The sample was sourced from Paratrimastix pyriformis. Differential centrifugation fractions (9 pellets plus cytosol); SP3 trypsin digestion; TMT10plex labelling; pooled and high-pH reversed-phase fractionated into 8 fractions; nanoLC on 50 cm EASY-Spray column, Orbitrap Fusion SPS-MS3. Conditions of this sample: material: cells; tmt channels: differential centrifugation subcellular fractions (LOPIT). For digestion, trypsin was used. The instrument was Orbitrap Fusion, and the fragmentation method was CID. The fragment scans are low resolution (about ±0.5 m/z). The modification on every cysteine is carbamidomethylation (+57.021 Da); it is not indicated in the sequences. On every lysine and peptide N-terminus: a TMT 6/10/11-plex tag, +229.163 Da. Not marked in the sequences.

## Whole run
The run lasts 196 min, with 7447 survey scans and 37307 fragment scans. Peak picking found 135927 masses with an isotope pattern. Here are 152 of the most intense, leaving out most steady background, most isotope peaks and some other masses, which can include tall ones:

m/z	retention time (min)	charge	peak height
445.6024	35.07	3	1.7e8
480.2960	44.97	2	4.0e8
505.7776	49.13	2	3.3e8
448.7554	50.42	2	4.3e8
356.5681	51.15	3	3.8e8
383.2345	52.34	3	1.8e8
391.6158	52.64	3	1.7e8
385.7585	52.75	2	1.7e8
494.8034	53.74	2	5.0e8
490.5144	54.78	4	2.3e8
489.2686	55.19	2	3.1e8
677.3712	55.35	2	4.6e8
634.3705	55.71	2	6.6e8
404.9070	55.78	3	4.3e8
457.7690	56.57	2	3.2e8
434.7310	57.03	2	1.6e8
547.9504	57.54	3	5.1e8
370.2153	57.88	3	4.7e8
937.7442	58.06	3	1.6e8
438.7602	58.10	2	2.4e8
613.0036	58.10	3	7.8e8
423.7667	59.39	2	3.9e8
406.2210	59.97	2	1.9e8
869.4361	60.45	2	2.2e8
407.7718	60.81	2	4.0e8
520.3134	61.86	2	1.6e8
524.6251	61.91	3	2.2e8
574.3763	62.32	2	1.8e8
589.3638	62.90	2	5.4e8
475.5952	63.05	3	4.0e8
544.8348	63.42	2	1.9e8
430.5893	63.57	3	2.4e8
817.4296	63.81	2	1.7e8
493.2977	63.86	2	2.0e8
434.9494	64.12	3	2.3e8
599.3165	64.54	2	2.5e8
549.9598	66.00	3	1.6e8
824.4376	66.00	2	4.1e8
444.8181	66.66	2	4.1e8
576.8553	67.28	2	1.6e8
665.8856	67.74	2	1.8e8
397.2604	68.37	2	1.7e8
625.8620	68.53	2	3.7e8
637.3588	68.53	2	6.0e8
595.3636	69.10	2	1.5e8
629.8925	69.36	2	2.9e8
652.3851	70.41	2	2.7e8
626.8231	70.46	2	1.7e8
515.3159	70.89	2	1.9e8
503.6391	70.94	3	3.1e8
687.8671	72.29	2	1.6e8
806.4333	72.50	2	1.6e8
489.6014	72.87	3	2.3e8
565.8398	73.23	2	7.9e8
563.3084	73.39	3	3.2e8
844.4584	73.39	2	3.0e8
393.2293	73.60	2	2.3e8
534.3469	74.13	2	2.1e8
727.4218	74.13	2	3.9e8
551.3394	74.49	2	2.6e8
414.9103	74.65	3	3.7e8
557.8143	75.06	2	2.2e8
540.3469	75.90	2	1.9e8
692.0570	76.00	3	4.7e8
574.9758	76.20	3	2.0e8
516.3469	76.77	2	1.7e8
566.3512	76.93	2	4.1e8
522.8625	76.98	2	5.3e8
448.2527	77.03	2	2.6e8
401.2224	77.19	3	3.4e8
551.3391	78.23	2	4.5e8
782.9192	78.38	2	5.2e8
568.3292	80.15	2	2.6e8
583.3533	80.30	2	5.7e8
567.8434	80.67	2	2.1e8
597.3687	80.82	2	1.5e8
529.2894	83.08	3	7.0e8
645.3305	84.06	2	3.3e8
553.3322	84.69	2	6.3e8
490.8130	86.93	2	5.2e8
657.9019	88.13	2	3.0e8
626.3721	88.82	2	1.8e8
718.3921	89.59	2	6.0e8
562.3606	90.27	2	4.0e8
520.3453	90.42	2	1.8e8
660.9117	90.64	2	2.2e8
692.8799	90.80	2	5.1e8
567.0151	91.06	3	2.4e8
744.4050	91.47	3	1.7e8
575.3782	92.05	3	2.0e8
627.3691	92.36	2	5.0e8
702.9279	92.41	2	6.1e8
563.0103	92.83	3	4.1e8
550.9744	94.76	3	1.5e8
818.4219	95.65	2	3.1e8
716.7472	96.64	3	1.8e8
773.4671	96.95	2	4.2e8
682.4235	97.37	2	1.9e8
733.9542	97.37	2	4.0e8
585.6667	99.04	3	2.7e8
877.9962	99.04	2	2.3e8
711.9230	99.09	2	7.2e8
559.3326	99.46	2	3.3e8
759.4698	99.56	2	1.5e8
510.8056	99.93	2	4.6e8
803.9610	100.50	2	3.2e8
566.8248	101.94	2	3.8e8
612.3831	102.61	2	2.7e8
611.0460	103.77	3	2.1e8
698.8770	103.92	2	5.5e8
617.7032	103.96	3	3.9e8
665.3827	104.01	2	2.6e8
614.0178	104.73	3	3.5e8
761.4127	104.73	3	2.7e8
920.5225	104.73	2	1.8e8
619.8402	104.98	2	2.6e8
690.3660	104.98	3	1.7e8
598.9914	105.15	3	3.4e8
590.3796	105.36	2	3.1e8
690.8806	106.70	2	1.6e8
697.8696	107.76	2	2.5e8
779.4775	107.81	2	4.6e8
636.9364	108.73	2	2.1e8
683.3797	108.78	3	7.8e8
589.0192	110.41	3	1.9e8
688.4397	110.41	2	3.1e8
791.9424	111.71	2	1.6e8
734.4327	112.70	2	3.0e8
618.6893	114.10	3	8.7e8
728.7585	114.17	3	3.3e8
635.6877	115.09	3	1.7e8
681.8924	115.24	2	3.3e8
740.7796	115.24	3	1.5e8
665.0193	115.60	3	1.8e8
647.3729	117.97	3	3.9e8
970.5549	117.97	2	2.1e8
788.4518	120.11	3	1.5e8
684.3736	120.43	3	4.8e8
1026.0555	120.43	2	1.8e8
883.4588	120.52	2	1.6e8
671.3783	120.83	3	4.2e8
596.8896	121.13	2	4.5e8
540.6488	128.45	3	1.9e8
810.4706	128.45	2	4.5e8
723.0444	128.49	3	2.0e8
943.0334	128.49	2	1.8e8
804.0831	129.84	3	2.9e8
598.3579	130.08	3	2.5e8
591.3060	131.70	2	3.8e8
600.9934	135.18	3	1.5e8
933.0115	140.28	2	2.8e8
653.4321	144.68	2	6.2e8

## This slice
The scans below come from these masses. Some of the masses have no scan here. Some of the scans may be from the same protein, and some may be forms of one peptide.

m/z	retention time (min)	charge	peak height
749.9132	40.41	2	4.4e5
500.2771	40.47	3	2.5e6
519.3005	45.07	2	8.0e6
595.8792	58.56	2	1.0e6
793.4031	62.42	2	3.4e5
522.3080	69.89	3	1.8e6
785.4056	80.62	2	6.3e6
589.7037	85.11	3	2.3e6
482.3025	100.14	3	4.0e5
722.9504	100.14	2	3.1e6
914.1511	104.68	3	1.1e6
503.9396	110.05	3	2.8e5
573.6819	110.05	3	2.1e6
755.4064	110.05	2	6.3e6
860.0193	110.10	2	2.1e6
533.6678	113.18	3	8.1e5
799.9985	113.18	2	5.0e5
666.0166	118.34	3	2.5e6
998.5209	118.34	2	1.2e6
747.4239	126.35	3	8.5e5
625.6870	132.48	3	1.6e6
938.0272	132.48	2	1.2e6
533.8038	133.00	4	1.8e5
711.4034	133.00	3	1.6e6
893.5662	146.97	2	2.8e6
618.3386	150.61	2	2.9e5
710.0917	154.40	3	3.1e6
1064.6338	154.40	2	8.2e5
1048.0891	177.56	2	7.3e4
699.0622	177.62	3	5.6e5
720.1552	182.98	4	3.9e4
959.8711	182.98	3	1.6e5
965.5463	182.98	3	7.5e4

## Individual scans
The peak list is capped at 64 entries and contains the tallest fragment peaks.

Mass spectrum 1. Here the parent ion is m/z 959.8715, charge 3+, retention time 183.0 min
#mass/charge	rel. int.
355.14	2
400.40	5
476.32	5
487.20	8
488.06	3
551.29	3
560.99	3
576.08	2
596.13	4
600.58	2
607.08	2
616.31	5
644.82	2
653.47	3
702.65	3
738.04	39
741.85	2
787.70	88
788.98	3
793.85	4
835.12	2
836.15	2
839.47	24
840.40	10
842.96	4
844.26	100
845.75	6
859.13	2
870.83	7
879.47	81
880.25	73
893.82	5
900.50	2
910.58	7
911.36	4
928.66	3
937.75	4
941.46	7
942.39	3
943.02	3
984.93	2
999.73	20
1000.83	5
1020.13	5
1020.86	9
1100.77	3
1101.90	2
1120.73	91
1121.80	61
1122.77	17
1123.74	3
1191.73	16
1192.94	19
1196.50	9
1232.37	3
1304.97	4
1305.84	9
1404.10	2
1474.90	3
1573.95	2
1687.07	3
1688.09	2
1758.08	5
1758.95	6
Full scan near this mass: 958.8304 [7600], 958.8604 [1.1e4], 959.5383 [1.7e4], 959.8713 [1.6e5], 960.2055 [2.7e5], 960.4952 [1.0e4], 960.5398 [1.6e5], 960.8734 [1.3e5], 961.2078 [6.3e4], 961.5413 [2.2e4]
Candidates, best first:
1) LSDLELVTMGDAVLAPLAPAALSPQR [high]
From: Uncharacterized protein (PAPYR_757, A0ABQ8UYV0)
Annotated peaks:
400.40  y3
487.20  y4
600.58  y5
839.47  y8
910.58  y9
1120.73  y11
560.99  y11 2+
1191.73  y12
1304.97  y13
1404.10  y14
738.04  y15 2+
900.50  b6
999.73  b7
1100.77  b8
1573.95  b13
1687.07  b14
844.26  b14 2+
1758.08  b15
879.47  b15 2+
1020.13  b18 2+
1196.50  b22 2+
835.12  b14-H2O 2+
787.70  b13 2+ or b5
488.06  y4 M+1
840.40  y8 M+1
1000.83  b7 M+1
1101.90  b8 M+1
1121.80  y11 M+1
1688.09  b14 M+1
1758.95  b15 M+1

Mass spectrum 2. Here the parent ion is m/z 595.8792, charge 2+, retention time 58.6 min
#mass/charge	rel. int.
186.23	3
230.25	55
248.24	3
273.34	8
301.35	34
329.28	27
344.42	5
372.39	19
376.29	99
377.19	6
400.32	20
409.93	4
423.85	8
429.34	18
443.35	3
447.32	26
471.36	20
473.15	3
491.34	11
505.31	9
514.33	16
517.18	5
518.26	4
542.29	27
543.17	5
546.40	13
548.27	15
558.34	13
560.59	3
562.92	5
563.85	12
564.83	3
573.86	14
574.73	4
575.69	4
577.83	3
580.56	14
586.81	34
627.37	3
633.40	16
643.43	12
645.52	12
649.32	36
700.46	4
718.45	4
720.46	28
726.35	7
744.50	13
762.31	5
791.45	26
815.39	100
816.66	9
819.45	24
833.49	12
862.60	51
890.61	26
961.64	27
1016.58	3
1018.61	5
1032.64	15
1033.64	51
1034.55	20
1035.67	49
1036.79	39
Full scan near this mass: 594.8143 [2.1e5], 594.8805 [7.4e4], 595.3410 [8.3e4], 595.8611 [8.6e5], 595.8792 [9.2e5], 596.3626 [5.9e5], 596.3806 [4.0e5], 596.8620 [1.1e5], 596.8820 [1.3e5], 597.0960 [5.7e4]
Candidates, best first:
1) VAASSVAK [high]
From: RNA helicase (PAPYR_216, A0ABQ8UV61)
Annotated peaks:
376.29  y1
447.32  y2
546.40  y3
633.40  y4
720.46  y5
791.45  y6
862.60  y7
329.28  b1
400.32  b2
471.36  b3
558.34  b4
645.52  b5
744.50  b6
815.39  b7
429.34  y2-H2O
627.37  b5-H2O
726.35  b6-H2O
301.35  a1
372.39  a2
443.35  a3
586.81  precursor-H2O 2+
377.19  y1 M+1

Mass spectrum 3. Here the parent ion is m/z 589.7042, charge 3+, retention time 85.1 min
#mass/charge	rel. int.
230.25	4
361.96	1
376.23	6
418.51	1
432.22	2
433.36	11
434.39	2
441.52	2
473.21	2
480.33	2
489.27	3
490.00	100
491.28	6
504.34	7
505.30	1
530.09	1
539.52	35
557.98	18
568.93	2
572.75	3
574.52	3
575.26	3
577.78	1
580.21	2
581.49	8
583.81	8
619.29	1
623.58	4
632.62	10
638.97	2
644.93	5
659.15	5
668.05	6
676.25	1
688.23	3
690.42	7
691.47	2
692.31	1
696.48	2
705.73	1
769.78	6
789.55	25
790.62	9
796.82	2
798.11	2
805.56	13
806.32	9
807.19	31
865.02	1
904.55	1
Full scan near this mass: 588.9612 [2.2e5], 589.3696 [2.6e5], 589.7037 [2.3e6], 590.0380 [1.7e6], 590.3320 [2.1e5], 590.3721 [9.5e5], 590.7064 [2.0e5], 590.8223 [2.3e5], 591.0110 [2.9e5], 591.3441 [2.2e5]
Candidates, best first:
1) YKLDVVSAGK [high]
From: RNA helicase (PAPYR_216, A0ABQ8UV61)
Annotated peaks:
376.23  y1
433.36  y2
504.34  y3
690.42  y5
789.55  y6
904.55  y7
490.00  b4 2+
539.52  b5 2+
632.62  b7 2+
668.05  b8 2+
696.48  b9 2+
434.39  y2 M+1
505.30  y3 M+1
691.47  y5 M+1
790.62  y6 M+1

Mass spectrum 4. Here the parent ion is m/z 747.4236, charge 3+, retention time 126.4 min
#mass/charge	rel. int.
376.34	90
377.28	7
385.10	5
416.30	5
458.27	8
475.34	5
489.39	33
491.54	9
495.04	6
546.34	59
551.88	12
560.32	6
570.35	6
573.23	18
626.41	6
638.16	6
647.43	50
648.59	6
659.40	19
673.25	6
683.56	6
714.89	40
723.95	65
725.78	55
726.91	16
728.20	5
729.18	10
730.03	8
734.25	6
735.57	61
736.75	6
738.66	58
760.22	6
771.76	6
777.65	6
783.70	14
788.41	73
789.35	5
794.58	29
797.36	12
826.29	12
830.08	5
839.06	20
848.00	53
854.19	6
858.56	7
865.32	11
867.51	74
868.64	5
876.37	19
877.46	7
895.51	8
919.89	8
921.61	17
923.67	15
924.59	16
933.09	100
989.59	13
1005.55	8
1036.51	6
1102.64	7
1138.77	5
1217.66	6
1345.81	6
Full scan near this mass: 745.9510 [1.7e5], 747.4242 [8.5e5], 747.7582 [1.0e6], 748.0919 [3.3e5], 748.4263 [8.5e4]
Candidates, best first:
1) SVGSVTTQLDQTFTGLK [high]
From: Uncharacterized protein (PAPYR_757, A0ABQ8UYV0)
Annotated peaks:
376.34  y1
489.39  y2
546.34  y3
647.43  y4
794.58  y5
895.51  y6
1138.77  y8
626.41  y9 2+
416.30  b2
560.32  b4
659.40  b5
989.59  b8
1102.64  b9
551.88  b9 2+
1217.66  b10
1345.81  b11
723.95  b12 2+
797.36  b13 2+
848.00  b14 2+
876.37  b15 2+
933.09  b16 2+
1005.55  y7-H2O
714.89  b12-H2O 2+
788.41  b13-H2O 2+
839.06  b14-H2O 2+
867.51  b15-H2O 2+
377.28  y1 M+1
648.59  y4 M+1

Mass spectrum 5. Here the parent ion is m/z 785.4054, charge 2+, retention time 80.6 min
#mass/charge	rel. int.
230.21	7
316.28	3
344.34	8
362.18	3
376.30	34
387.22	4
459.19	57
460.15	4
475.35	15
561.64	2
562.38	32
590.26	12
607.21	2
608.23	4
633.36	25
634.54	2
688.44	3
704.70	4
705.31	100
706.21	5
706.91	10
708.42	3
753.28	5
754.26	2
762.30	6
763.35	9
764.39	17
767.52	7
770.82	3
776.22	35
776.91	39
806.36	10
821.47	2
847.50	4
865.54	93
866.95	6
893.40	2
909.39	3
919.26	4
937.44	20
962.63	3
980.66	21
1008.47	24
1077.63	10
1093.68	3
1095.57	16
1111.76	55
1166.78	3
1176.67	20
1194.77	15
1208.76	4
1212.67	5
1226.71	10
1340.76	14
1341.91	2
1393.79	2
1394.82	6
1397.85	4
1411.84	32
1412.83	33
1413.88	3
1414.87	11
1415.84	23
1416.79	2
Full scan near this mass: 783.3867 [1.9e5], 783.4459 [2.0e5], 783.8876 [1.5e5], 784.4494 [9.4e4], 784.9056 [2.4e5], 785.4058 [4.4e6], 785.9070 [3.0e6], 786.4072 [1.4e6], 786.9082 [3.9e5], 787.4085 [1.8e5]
Candidates, best first:
1) NDMDTMASVK [high]
From: Uncharacterized protein (PAPYR_757, A0ABQ8UYV0)
Annotated peaks:
376.30  y1
475.35  y2
633.36  y4
764.39  y5
865.54  y6
980.66  y7
1111.76  y8
1226.71  y9
344.34  b1
459.19  b2
590.26  b3
705.31  b4
806.36  b5
937.44  b6
1008.47  b7
1095.57  b8
1194.77  b9
847.50  y6-H2O
962.63  y7-H2O
1093.68  y8-H2O
1208.76  y9-H2O
688.44  b4-NH3
919.26  b6-H2O
1077.63  b8-H2O
1176.67  b9-H2O
316.28  a1
909.39  a6
562.38  y3 or a3
776.22  precursor-H2O 2+
460.15  b2 M+1
634.54  y4 M+1
706.21  b4 M+1

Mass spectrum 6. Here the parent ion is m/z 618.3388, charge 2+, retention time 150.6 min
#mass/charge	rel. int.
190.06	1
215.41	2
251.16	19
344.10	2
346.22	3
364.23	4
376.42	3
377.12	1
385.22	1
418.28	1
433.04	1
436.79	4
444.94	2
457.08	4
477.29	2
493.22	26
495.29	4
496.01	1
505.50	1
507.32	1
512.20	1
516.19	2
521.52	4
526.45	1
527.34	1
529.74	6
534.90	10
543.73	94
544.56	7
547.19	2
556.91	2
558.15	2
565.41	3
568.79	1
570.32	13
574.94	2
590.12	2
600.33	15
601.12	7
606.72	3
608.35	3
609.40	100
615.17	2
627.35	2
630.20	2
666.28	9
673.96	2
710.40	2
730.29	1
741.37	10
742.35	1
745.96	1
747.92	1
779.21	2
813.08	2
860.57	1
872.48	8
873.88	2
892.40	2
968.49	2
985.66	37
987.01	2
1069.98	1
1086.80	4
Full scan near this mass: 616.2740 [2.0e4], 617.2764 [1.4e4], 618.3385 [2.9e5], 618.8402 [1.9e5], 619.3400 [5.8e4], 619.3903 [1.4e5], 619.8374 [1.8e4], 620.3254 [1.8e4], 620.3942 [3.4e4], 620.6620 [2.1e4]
Candidates, best first:
1) NLIGNMLTM [high]
From: Uncharacterized protein (PAPYR_757, A0ABQ8UYV0)
Annotated peaks:
251.16  y2
364.23  y3
495.29  y4
666.28  y6
779.21  y7
570.32  b3
741.37  b5
872.48  b6
985.66  b7
1086.80  b8
346.22  y3-H2O
968.49  b7-NH3
742.35  b5 M+1

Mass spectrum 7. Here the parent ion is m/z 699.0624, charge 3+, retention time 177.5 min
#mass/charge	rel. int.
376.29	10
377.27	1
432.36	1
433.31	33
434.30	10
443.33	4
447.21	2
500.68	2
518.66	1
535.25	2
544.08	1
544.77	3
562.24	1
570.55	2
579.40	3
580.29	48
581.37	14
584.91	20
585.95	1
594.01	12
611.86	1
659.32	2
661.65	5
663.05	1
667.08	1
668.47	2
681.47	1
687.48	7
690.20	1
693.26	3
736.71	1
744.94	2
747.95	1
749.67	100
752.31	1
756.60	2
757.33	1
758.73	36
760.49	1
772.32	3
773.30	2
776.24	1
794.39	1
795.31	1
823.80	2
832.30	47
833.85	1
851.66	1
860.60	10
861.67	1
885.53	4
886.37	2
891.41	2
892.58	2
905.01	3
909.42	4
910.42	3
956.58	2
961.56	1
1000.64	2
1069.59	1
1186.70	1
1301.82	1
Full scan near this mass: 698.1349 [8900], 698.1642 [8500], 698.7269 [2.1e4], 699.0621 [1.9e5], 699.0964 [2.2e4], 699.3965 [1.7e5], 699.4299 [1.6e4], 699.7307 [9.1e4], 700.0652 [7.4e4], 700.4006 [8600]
Candidates, best first:
1) GSVDALIDSVDTLFGK [high]
From: Uncharacterized protein (PAPYR_757, A0ABQ8UYV0)
Annotated peaks:
376.29  y1
433.31  y2
580.29  y3
909.42  y6
905.01  y15 2+
772.32  b6
885.53  b7
443.33  b7 2+
500.68  b8 2+
594.01  b10 2+
758.73  b13 2+
832.30  b14 2+
860.60  b15 2+
891.41  y6-H2O
535.25  b9-H2O 2+
584.91  b10-H2O 2+
749.67  b13-H2O 2+
377.27  y1 M+1
434.30  y2 M+1
581.37  y3 M+1
886.37  b7 M+1

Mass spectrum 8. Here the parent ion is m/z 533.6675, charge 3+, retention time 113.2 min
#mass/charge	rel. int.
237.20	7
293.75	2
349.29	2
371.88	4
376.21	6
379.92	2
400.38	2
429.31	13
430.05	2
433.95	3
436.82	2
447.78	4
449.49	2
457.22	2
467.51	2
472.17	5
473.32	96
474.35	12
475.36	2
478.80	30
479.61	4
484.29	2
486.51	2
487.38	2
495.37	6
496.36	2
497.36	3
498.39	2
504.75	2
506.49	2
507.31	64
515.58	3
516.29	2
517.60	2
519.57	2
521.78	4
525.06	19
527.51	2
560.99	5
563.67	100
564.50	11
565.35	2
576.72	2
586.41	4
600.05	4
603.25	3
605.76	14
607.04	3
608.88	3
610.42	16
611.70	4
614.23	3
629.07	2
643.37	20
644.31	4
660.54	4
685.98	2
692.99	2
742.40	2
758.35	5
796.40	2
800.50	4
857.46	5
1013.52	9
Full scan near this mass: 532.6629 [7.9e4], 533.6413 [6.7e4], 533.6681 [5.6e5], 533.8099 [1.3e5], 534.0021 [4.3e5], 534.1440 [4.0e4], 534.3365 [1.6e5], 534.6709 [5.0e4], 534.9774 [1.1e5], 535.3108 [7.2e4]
Candidates, best first:
1) EASLAGVVGLPK [high]
From: COMM domain-containing protein (PAPYR_409, A0ABQ8UW85)
Annotated peaks:
376.21  y1
473.32  y2
237.20  y2 2+
586.41  y3
293.75  y3 2+
643.37  y4
742.40  y5
758.35  b6
857.46  b7
429.31  b7 2+
478.80  b8 2+
1013.52  b9
507.31  b9 2+
563.67  b10 2+
474.35  y2 M+1
644.31  y4 M+1

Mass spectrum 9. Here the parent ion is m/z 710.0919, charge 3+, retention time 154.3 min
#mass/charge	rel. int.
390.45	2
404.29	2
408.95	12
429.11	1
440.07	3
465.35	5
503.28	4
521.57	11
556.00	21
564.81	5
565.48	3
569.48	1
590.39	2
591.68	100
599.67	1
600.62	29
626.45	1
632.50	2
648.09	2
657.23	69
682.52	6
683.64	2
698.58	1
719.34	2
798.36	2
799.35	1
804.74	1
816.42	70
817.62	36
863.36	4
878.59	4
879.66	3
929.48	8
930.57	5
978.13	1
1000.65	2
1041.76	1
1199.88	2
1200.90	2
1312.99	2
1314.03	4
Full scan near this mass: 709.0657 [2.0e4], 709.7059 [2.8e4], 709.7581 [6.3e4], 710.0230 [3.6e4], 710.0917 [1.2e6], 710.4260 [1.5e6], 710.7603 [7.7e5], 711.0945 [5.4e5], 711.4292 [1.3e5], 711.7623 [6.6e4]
Candidates, best first:
1) LIILPVYSALPSEVQTR [high]
From: RNA helicase (PAPYR_216, A0ABQ8UV61)
Annotated peaks:
503.28  y4
719.34  y6
816.42  y7
408.95  y7 2+
929.48  y8
465.35  y8 2+
682.52  b4
878.59  b6
521.57  b7 2+
564.81  b8 2+
1199.88  b9
600.62  b9 2+
1312.99  b10
657.23  b10 2+
556.00  b8-H2O 2+
591.68  b9-H2O 2+
683.64  b4 M+1
817.62  y7 M+1
930.57  y8 M+1

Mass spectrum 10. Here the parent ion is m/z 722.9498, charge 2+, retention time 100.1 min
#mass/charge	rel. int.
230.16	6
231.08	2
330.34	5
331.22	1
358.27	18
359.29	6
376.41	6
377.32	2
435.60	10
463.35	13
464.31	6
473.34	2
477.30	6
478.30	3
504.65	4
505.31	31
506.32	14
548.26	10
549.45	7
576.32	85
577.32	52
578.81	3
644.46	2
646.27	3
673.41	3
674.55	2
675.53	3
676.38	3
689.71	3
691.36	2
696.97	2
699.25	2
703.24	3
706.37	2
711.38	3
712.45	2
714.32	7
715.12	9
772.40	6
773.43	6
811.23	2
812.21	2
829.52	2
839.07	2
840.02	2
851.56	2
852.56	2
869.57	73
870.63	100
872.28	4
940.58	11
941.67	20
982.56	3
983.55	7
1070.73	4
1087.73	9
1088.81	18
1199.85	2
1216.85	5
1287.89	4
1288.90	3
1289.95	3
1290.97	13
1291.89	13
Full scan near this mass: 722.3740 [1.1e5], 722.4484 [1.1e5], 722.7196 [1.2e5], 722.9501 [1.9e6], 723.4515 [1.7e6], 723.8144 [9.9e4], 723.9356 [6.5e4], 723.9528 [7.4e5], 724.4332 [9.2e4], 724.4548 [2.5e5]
Candidates, best first:
1) QFAPPVISK [high]
From: Ribosome biogenesis protein BMS1 (PAPYR_7840, A0ABQ8UEF3)
Annotated peaks:
376.41  y1
463.35  y2
675.53  y4
772.40  y5
869.57  y6
435.60  y6 2+
940.58  y7
1087.73  y8
358.27  b1
505.31  b2
673.41  b4
982.56  b7
1070.73  y8-NH3
330.34  a1
477.30  a2
548.26  a3
576.32  b3 or y3
506.32  b2 M+1

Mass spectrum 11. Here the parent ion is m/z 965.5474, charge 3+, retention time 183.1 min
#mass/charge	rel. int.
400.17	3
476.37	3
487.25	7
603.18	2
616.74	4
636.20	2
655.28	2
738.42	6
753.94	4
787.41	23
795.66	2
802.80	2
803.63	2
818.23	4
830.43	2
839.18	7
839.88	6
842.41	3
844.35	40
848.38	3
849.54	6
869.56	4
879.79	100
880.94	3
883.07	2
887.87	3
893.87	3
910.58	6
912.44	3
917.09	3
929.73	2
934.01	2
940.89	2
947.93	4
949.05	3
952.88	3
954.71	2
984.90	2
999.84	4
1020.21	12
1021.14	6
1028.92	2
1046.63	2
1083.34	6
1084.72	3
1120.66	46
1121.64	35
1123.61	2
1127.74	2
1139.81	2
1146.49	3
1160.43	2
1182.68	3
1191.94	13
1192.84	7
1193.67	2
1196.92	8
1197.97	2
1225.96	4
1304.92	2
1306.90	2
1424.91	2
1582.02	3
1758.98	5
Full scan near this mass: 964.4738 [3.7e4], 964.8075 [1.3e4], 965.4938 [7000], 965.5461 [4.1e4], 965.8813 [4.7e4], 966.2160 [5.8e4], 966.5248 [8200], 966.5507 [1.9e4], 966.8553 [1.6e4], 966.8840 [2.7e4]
Candidates, best first:
1) LSDLELVTM[+15.9949]GDAVLAPLAPAALSPQR selected as M+1 [low]
From: Uncharacterized protein (PAPYR_757, A0ABQ8UYV0), if the peptide is right
Annotated peaks:
400.17  y3
487.25  y4
910.58  y9
1120.66  y11
1191.94  y12
787.41  b5
1121.64  y11 M+1
1192.84  y12 M+1

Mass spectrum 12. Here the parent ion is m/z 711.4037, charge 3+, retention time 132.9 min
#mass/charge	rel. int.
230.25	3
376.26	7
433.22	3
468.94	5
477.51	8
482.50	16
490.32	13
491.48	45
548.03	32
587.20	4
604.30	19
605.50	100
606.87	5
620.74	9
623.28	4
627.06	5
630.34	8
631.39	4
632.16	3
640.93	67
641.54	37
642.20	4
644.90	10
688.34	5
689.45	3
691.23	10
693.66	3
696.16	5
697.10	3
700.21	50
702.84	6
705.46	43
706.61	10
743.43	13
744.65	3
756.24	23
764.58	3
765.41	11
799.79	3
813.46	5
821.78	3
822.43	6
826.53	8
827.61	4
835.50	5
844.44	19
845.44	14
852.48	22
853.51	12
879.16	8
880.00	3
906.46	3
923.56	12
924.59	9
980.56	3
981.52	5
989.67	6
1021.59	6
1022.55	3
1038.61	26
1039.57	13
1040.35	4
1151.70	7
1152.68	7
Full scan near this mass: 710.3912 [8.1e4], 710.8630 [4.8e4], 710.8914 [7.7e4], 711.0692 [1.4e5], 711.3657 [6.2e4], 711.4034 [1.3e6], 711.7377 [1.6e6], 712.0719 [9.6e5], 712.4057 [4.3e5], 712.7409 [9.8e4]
Candidates, best first:
1) IMGVLTHLDAFTNNK [high]
From: Ribosome biogenesis protein BMS1 (PAPYR_7840, A0ABQ8UEF3)
Annotated peaks:
376.26  y1
490.32  y2
604.30  y3
852.48  y5
923.56  y6
1038.61  y7
1151.70  y8
644.90  y9 2+
630.34  b4
743.43  b5
844.44  b6
981.52  b7
491.48  b7 2+
548.03  b8 2+
605.50  b9 2+
640.93  b10 2+
765.41  b12 2+
879.16  b14 2+
688.34  y4-NH3
835.50  y5-NH3
906.46  y6-NH3
826.53  b6-H2O
482.50  b7-H2O 2+
631.39  b4 M+1
827.61  b6-H2O M+1
853.51  y5 M+1
924.59  y6 M+1
1039.57  y7 M+1
1152.68  y8 M+1

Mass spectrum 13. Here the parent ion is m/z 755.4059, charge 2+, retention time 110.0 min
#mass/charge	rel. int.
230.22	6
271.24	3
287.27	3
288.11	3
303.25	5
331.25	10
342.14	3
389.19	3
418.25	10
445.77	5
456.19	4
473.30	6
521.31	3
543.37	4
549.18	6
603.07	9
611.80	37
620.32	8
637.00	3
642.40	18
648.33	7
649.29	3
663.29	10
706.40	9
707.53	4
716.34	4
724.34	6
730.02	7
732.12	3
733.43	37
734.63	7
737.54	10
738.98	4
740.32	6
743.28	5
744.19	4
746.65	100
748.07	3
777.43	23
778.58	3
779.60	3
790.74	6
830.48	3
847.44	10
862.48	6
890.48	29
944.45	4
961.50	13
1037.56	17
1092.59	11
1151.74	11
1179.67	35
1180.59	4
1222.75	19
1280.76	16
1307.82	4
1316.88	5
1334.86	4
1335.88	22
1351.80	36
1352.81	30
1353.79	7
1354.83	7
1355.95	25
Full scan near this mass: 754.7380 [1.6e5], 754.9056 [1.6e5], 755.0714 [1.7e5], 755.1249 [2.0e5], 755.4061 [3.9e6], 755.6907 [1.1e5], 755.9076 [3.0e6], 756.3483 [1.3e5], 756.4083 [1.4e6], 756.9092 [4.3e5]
Candidates, best first:
1) TSMNNLFNAIR [high]
From: Uncharacterized protein (PAPYR_757, A0ABQ8UYV0)
Annotated peaks:
473.30  y4
620.32  y5
733.43  y6
847.44  y7
961.50  y8
1092.59  y9
1179.67  y10
331.25  b1
418.25  b2
549.18  b3
663.29  b4
777.43  b5
890.48  b6
1037.56  b7
1151.74  b8
1222.75  b9
1335.88  b10
271.24  y2-NH3
342.14  y3-NH3
456.19  y4-NH3
716.34  y6-NH3
830.48  y7-NH3
944.45  y8-NH3
303.25  a1
521.31  a3
862.48  a6
1307.82  a10
746.65  precursor-H2O 2+
778.58  b5 M+1
1180.59  y10 M+1

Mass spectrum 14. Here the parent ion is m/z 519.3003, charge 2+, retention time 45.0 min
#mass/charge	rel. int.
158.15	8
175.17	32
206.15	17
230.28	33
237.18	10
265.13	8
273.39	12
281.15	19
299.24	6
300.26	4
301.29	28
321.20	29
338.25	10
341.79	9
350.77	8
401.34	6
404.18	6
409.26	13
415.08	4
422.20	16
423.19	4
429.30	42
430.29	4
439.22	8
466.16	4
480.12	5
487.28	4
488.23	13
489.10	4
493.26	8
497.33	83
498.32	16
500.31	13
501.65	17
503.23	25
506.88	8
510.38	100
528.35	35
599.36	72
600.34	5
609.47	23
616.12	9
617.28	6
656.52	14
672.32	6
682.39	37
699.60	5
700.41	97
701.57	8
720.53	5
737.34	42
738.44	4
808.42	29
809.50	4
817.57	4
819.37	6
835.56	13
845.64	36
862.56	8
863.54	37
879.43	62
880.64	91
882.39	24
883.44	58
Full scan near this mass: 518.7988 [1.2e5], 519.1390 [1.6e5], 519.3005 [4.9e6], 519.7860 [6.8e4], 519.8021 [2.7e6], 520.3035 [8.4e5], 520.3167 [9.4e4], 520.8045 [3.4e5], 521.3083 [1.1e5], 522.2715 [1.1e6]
Candidates, best first:
1) AQVATYR [high]
From: Uncharacterized protein (PAPYR_757, A0ABQ8UYV0)
Annotated peaks:
175.17  y1
338.25  y2
439.22  y3
609.47  y5
737.34  y6
301.29  b1
429.30  b2
528.35  b3
599.36  b4
700.41  b5
863.54  b6
158.15  y1-NH3
321.20  y2-NH3
422.20  y3-NH3
493.26  y4-NH3
273.39  a1
401.34  a2
500.31  a3
835.56  a6
423.19  y3-NH3 M+1
430.29  b2 M+1
600.34  b4 M+1
701.57  b5 M+1
738.44  y6 M+1

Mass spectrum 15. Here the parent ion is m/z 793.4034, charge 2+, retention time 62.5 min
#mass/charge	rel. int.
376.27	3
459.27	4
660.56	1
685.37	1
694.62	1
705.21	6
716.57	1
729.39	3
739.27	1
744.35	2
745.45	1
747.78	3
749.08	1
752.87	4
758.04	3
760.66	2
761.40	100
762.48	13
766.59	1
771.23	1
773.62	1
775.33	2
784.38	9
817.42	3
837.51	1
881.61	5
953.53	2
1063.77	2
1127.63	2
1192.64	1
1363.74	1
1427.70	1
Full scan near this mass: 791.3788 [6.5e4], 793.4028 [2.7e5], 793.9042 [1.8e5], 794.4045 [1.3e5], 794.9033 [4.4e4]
Relative to scan 5, the neutral mass is about 16.00 Da heavier. Shared peaks include scan 5's b2, b4 and y1. Moved by the same mass: that scan's y6 to 881.61, y8 to 1127.63.
Candidates, best first:
1) NDMDTM[+15.9949]ASVK [fairly high]
From: Uncharacterized protein (PAPYR_757, A0ABQ8UYV0)
Annotated peaks:
376.27  y1
881.61  y6
1127.63  y8
459.27  b2
705.21  b4
784.38  precursor-H2O 2+

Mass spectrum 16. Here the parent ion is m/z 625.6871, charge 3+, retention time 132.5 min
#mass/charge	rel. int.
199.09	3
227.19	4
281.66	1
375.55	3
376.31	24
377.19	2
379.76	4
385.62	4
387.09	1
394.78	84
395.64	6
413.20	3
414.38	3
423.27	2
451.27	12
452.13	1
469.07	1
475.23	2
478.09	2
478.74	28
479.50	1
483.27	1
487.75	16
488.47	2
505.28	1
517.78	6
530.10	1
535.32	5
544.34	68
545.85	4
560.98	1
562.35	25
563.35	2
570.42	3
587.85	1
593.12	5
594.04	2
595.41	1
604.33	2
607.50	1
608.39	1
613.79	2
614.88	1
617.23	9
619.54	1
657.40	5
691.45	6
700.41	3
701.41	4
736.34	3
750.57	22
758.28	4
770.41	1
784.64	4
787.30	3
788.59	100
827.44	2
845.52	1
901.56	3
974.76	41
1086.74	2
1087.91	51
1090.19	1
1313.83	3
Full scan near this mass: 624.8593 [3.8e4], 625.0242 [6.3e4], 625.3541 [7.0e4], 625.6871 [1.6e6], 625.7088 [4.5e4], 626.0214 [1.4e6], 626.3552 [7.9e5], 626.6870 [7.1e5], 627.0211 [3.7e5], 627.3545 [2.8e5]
Candidates, best first:
1) GIGLMGSELPEWK [high]
From: RNA helicase (PAPYR_216, A0ABQ8UV61)
Annotated peaks:
376.31  y1
562.35  y2
691.45  y3
788.59  y4
394.78  y4 2+
901.56  y5
451.27  y5 2+
570.42  b4
701.41  b5
379.76  b6 2+
845.52  b7
974.76  b8
487.75  b8 2+
1087.91  b9
593.12  b10 2+
1313.83  b11
657.40  b11 2+
750.57  b12 2+
414.38  b7-H2O 2+
478.74  b8-H2O 2+
535.32  b9-H2O 2+
544.34  b9 2+ or y2-H2O
377.19  y1 M+1
563.35  y2 M+1

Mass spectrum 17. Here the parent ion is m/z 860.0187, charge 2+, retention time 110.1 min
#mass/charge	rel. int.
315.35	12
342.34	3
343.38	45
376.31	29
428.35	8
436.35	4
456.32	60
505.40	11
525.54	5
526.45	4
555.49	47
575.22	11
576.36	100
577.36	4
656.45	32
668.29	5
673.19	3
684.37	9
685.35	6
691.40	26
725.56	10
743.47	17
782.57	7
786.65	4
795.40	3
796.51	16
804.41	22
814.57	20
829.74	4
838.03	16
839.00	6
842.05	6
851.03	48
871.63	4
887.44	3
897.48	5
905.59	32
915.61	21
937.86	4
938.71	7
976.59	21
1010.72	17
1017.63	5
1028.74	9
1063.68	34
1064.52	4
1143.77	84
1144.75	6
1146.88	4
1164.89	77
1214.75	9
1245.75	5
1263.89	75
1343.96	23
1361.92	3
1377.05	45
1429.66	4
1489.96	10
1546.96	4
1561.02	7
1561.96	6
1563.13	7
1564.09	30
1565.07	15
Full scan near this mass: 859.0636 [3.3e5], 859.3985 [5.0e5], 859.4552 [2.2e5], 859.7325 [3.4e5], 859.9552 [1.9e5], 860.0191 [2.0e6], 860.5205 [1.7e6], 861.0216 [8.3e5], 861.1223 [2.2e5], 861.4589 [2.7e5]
Candidates, best first:
1) LIVTSATLDAEK [high]
From: RNA helicase (PAPYR_216, A0ABQ8UV61)
Annotated peaks:
376.31  y1
505.40  y2
576.36  y3
691.40  y4
804.41  y5
905.59  y6
976.59  y7
1063.68  y8
1164.89  y9
1263.89  y10
1377.05  y11
343.38  b1
456.32  b2
555.49  b3
656.45  b4
743.47  b5
814.57  b6
915.61  b7
1028.74  b8
1143.77  b9
1214.75  b10
1343.96  b11
1245.75  y10-H2O
725.56  b5-H2O
796.51  b6-H2O
897.48  b7-H2O
1010.72  b8-H2O
315.35  a1
428.35  a2
851.03  precursor-H2O 2+
577.36  y3 M+1
1064.52  y8 M+1
1144.75  b9 M+1

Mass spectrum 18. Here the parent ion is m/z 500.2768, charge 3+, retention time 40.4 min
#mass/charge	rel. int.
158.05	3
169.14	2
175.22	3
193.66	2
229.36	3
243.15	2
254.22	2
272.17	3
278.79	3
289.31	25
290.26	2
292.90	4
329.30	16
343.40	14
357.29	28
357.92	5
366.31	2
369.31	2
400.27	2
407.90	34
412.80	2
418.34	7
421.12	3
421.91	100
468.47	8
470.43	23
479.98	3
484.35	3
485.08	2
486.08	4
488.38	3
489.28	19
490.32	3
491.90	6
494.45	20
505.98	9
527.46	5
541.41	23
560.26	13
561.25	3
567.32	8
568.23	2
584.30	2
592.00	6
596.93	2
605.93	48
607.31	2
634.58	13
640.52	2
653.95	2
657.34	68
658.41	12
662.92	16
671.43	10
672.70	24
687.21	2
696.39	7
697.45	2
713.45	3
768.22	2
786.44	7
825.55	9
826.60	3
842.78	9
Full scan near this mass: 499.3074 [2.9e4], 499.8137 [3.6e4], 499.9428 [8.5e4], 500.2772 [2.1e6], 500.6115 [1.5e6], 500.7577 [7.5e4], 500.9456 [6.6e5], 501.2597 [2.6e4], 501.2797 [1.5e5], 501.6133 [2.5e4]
Candidates, best first:
1) RVVEEPAAEGGR [high]
From: Ribosome biogenesis protein BMS1 (PAPYR_7840, A0ABQ8UEF3)
Annotated peaks:
175.22  y1
289.31  y3
418.34  y4
489.28  y5
560.26  y6
657.34  y7
329.30  y7 2+
786.44  y8
713.45  b4
357.29  b4 2+
842.78  b5
421.91  b5 2+
470.43  b6 2+
505.98  b7 2+
541.41  b8 2+
605.93  b9 2+
634.58  b10 2+
662.92  b11 2+
468.47  b2-NH3
567.32  b3-NH3
825.55  b5-NH3
494.45  precursor-H2O 3+
490.32  y5 M+1
561.25  y6 M+1
568.23  b3-NH3 M+1
658.41  y7 M+1
826.60  b5-NH3 M+1

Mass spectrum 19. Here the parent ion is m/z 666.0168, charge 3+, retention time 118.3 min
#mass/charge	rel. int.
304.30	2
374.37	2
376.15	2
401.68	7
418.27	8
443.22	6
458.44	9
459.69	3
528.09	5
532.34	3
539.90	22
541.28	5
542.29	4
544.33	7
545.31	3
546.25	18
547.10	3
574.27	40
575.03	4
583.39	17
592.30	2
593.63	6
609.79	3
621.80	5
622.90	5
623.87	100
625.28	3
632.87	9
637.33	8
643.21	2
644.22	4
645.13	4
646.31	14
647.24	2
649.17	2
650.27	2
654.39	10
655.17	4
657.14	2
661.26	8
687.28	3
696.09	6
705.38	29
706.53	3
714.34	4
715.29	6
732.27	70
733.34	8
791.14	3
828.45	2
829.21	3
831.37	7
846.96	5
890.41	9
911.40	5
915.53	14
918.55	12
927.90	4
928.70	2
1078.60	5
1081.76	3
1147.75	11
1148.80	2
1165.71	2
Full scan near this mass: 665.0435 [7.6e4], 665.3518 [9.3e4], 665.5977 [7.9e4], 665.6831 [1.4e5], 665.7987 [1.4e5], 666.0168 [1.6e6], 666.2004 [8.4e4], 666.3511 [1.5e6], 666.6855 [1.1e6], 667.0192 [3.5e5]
Candidates, best first:
1) FQSLPLYSVADQNER [high]
From: Ribosome biogenesis protein BMS1 (PAPYR_7840, A0ABQ8UEF3)
Annotated peaks:
418.27  y3
546.25  y4
661.26  y5
732.27  y6
831.37  y7
918.55  y8
541.28  y9 2+
646.31  y11 2+
592.30  b3
705.38  b4
915.53  b6
458.44  b6 2+
1078.60  b7
539.90  b7 2+
1165.71  b8
583.39  b8 2+
632.87  b9 2+
846.96  b13 2+
911.40  b14 2+
643.21  y5-H2O
644.22  y5-NH3
714.34  y6-H2O
715.29  y6-NH3
623.87  b9-H2O 2+
574.27  b3-H2O or b8-H2O 2+
547.10  y4 M+1
706.53  b4 M+1
733.34  y6 M+1

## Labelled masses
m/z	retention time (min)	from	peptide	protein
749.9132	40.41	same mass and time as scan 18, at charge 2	RVVEEPAAEGGR	Ribosome biogenesis protein BMS1 (A0ABQ8UEF3)
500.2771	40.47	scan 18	RVVEEPAAEGGR	Ribosome biogenesis protein BMS1 (A0ABQ8UEF3)
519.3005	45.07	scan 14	AQVATYR	Uncharacterized protein (A0ABQ8UYV0)
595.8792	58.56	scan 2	VAASSVAK	RNA helicase (A0ABQ8UV61)
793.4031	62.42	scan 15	NDMDTM[+15.9949]ASVK	Uncharacterized protein (A0ABQ8UYV0)
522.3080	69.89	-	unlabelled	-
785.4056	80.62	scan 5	NDMDTMASVK	Uncharacterized protein (A0ABQ8UYV0)
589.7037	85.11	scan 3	YKLDVVSAGK	RNA helicase (A0ABQ8UV61)
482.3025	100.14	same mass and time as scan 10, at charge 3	QFAPPVISK	Ribosome biogenesis protein BMS1 (A0ABQ8UEF3)
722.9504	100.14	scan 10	QFAPPVISK	Ribosome biogenesis protein BMS1 (A0ABQ8UEF3)
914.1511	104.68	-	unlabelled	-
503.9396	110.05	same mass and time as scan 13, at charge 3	TSMNNLFNAIR	Uncharacterized protein (A0ABQ8UYV0)
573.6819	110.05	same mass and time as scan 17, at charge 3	LIVTSATLDAEK	RNA helicase (A0ABQ8UV61)
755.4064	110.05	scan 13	TSMNNLFNAIR	Uncharacterized protein (A0ABQ8UYV0)
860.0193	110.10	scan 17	LIVTSATLDAEK	RNA helicase (A0ABQ8UV61)
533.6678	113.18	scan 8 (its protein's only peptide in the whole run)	EASLAGVVGLPK	COMM domain-containing protein (A0ABQ8UW85) (rests on one peptide)
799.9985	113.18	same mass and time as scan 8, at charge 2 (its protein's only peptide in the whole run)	EASLAGVVGLPK	COMM domain-containing protein (A0ABQ8UW85) (rests on one peptide)
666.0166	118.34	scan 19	FQSLPLYSVADQNER	Ribosome biogenesis protein BMS1 (A0ABQ8UEF3)
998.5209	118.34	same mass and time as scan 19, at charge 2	FQSLPLYSVADQNER	Ribosome biogenesis protein BMS1 (A0ABQ8UEF3)
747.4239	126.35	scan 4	SVGSVTTQLDQTFTGLK	Uncharacterized protein (A0ABQ8UYV0)
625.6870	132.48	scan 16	GIGLMGSELPEWK	RNA helicase (A0ABQ8UV61)
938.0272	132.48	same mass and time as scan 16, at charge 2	GIGLMGSELPEWK	RNA helicase (A0ABQ8UV61)
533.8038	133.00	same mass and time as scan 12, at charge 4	IMGVLTHLDAFTNNK	Ribosome biogenesis protein BMS1 (A0ABQ8UEF3)
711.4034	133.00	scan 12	IMGVLTHLDAFTNNK	Ribosome biogenesis protein BMS1 (A0ABQ8UEF3)
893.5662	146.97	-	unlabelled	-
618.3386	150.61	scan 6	NLIGNMLTM	Uncharacterized protein (A0ABQ8UYV0)
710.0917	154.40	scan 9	LIILPVYSALPSEVQTR	RNA helicase (A0ABQ8UV61)
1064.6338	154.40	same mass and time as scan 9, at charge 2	LIILPVYSALPSEVQTR	RNA helicase (A0ABQ8UV61)
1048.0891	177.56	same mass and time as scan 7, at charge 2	GSVDALIDSVDTLFGK	Uncharacterized protein (A0ABQ8UYV0)
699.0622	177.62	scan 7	GSVDALIDSVDTLFGK	Uncharacterized protein (A0ABQ8UYV0)
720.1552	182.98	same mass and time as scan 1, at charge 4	LSDLELVTMGDAVLAPLAPAALSPQR	Uncharacterized protein (A0ABQ8UYV0)
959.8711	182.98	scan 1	LSDLELVTMGDAVLAPLAPAALSPQR	Uncharacterized protein (A0ABQ8UYV0)
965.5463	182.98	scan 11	LSDLELVTM[+15.9949]GDAVLAPLAPAALSPQR selected as M+1 (uncertain)	Uncharacterized protein (A0ABQ8UYV0), if the peptide is right

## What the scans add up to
- Scans 1, 4, 5, 6, 7, 13, 14 and 15: 7 peptides of Uncharacterized protein (PAPYR_757, A0ABQ8UYV0). These scans cover residues 163-173, 326-335, 906-914, 918-941, 1064-1089 and 1210-1225 of its 1411 residues. Scan 11 may belong here too.
- Scans 2, 3, 9, 16 and 17: 5 peptides of RNA helicase (PAPYR_216, A0ABQ8UV61). These scans cover residues 438-450, 531-538, 650-661, 744-760 and 1026-1035 of its 1149 residues.
- Scans 10, 12, 18 and 19: 4 peptides of Ribosome biogenesis protein BMS1 (PAPYR_7840, A0ABQ8UEF3). These scans cover residues 174-188, 570-581, 1216-1230 and 1464-1472 of its 1594 residues.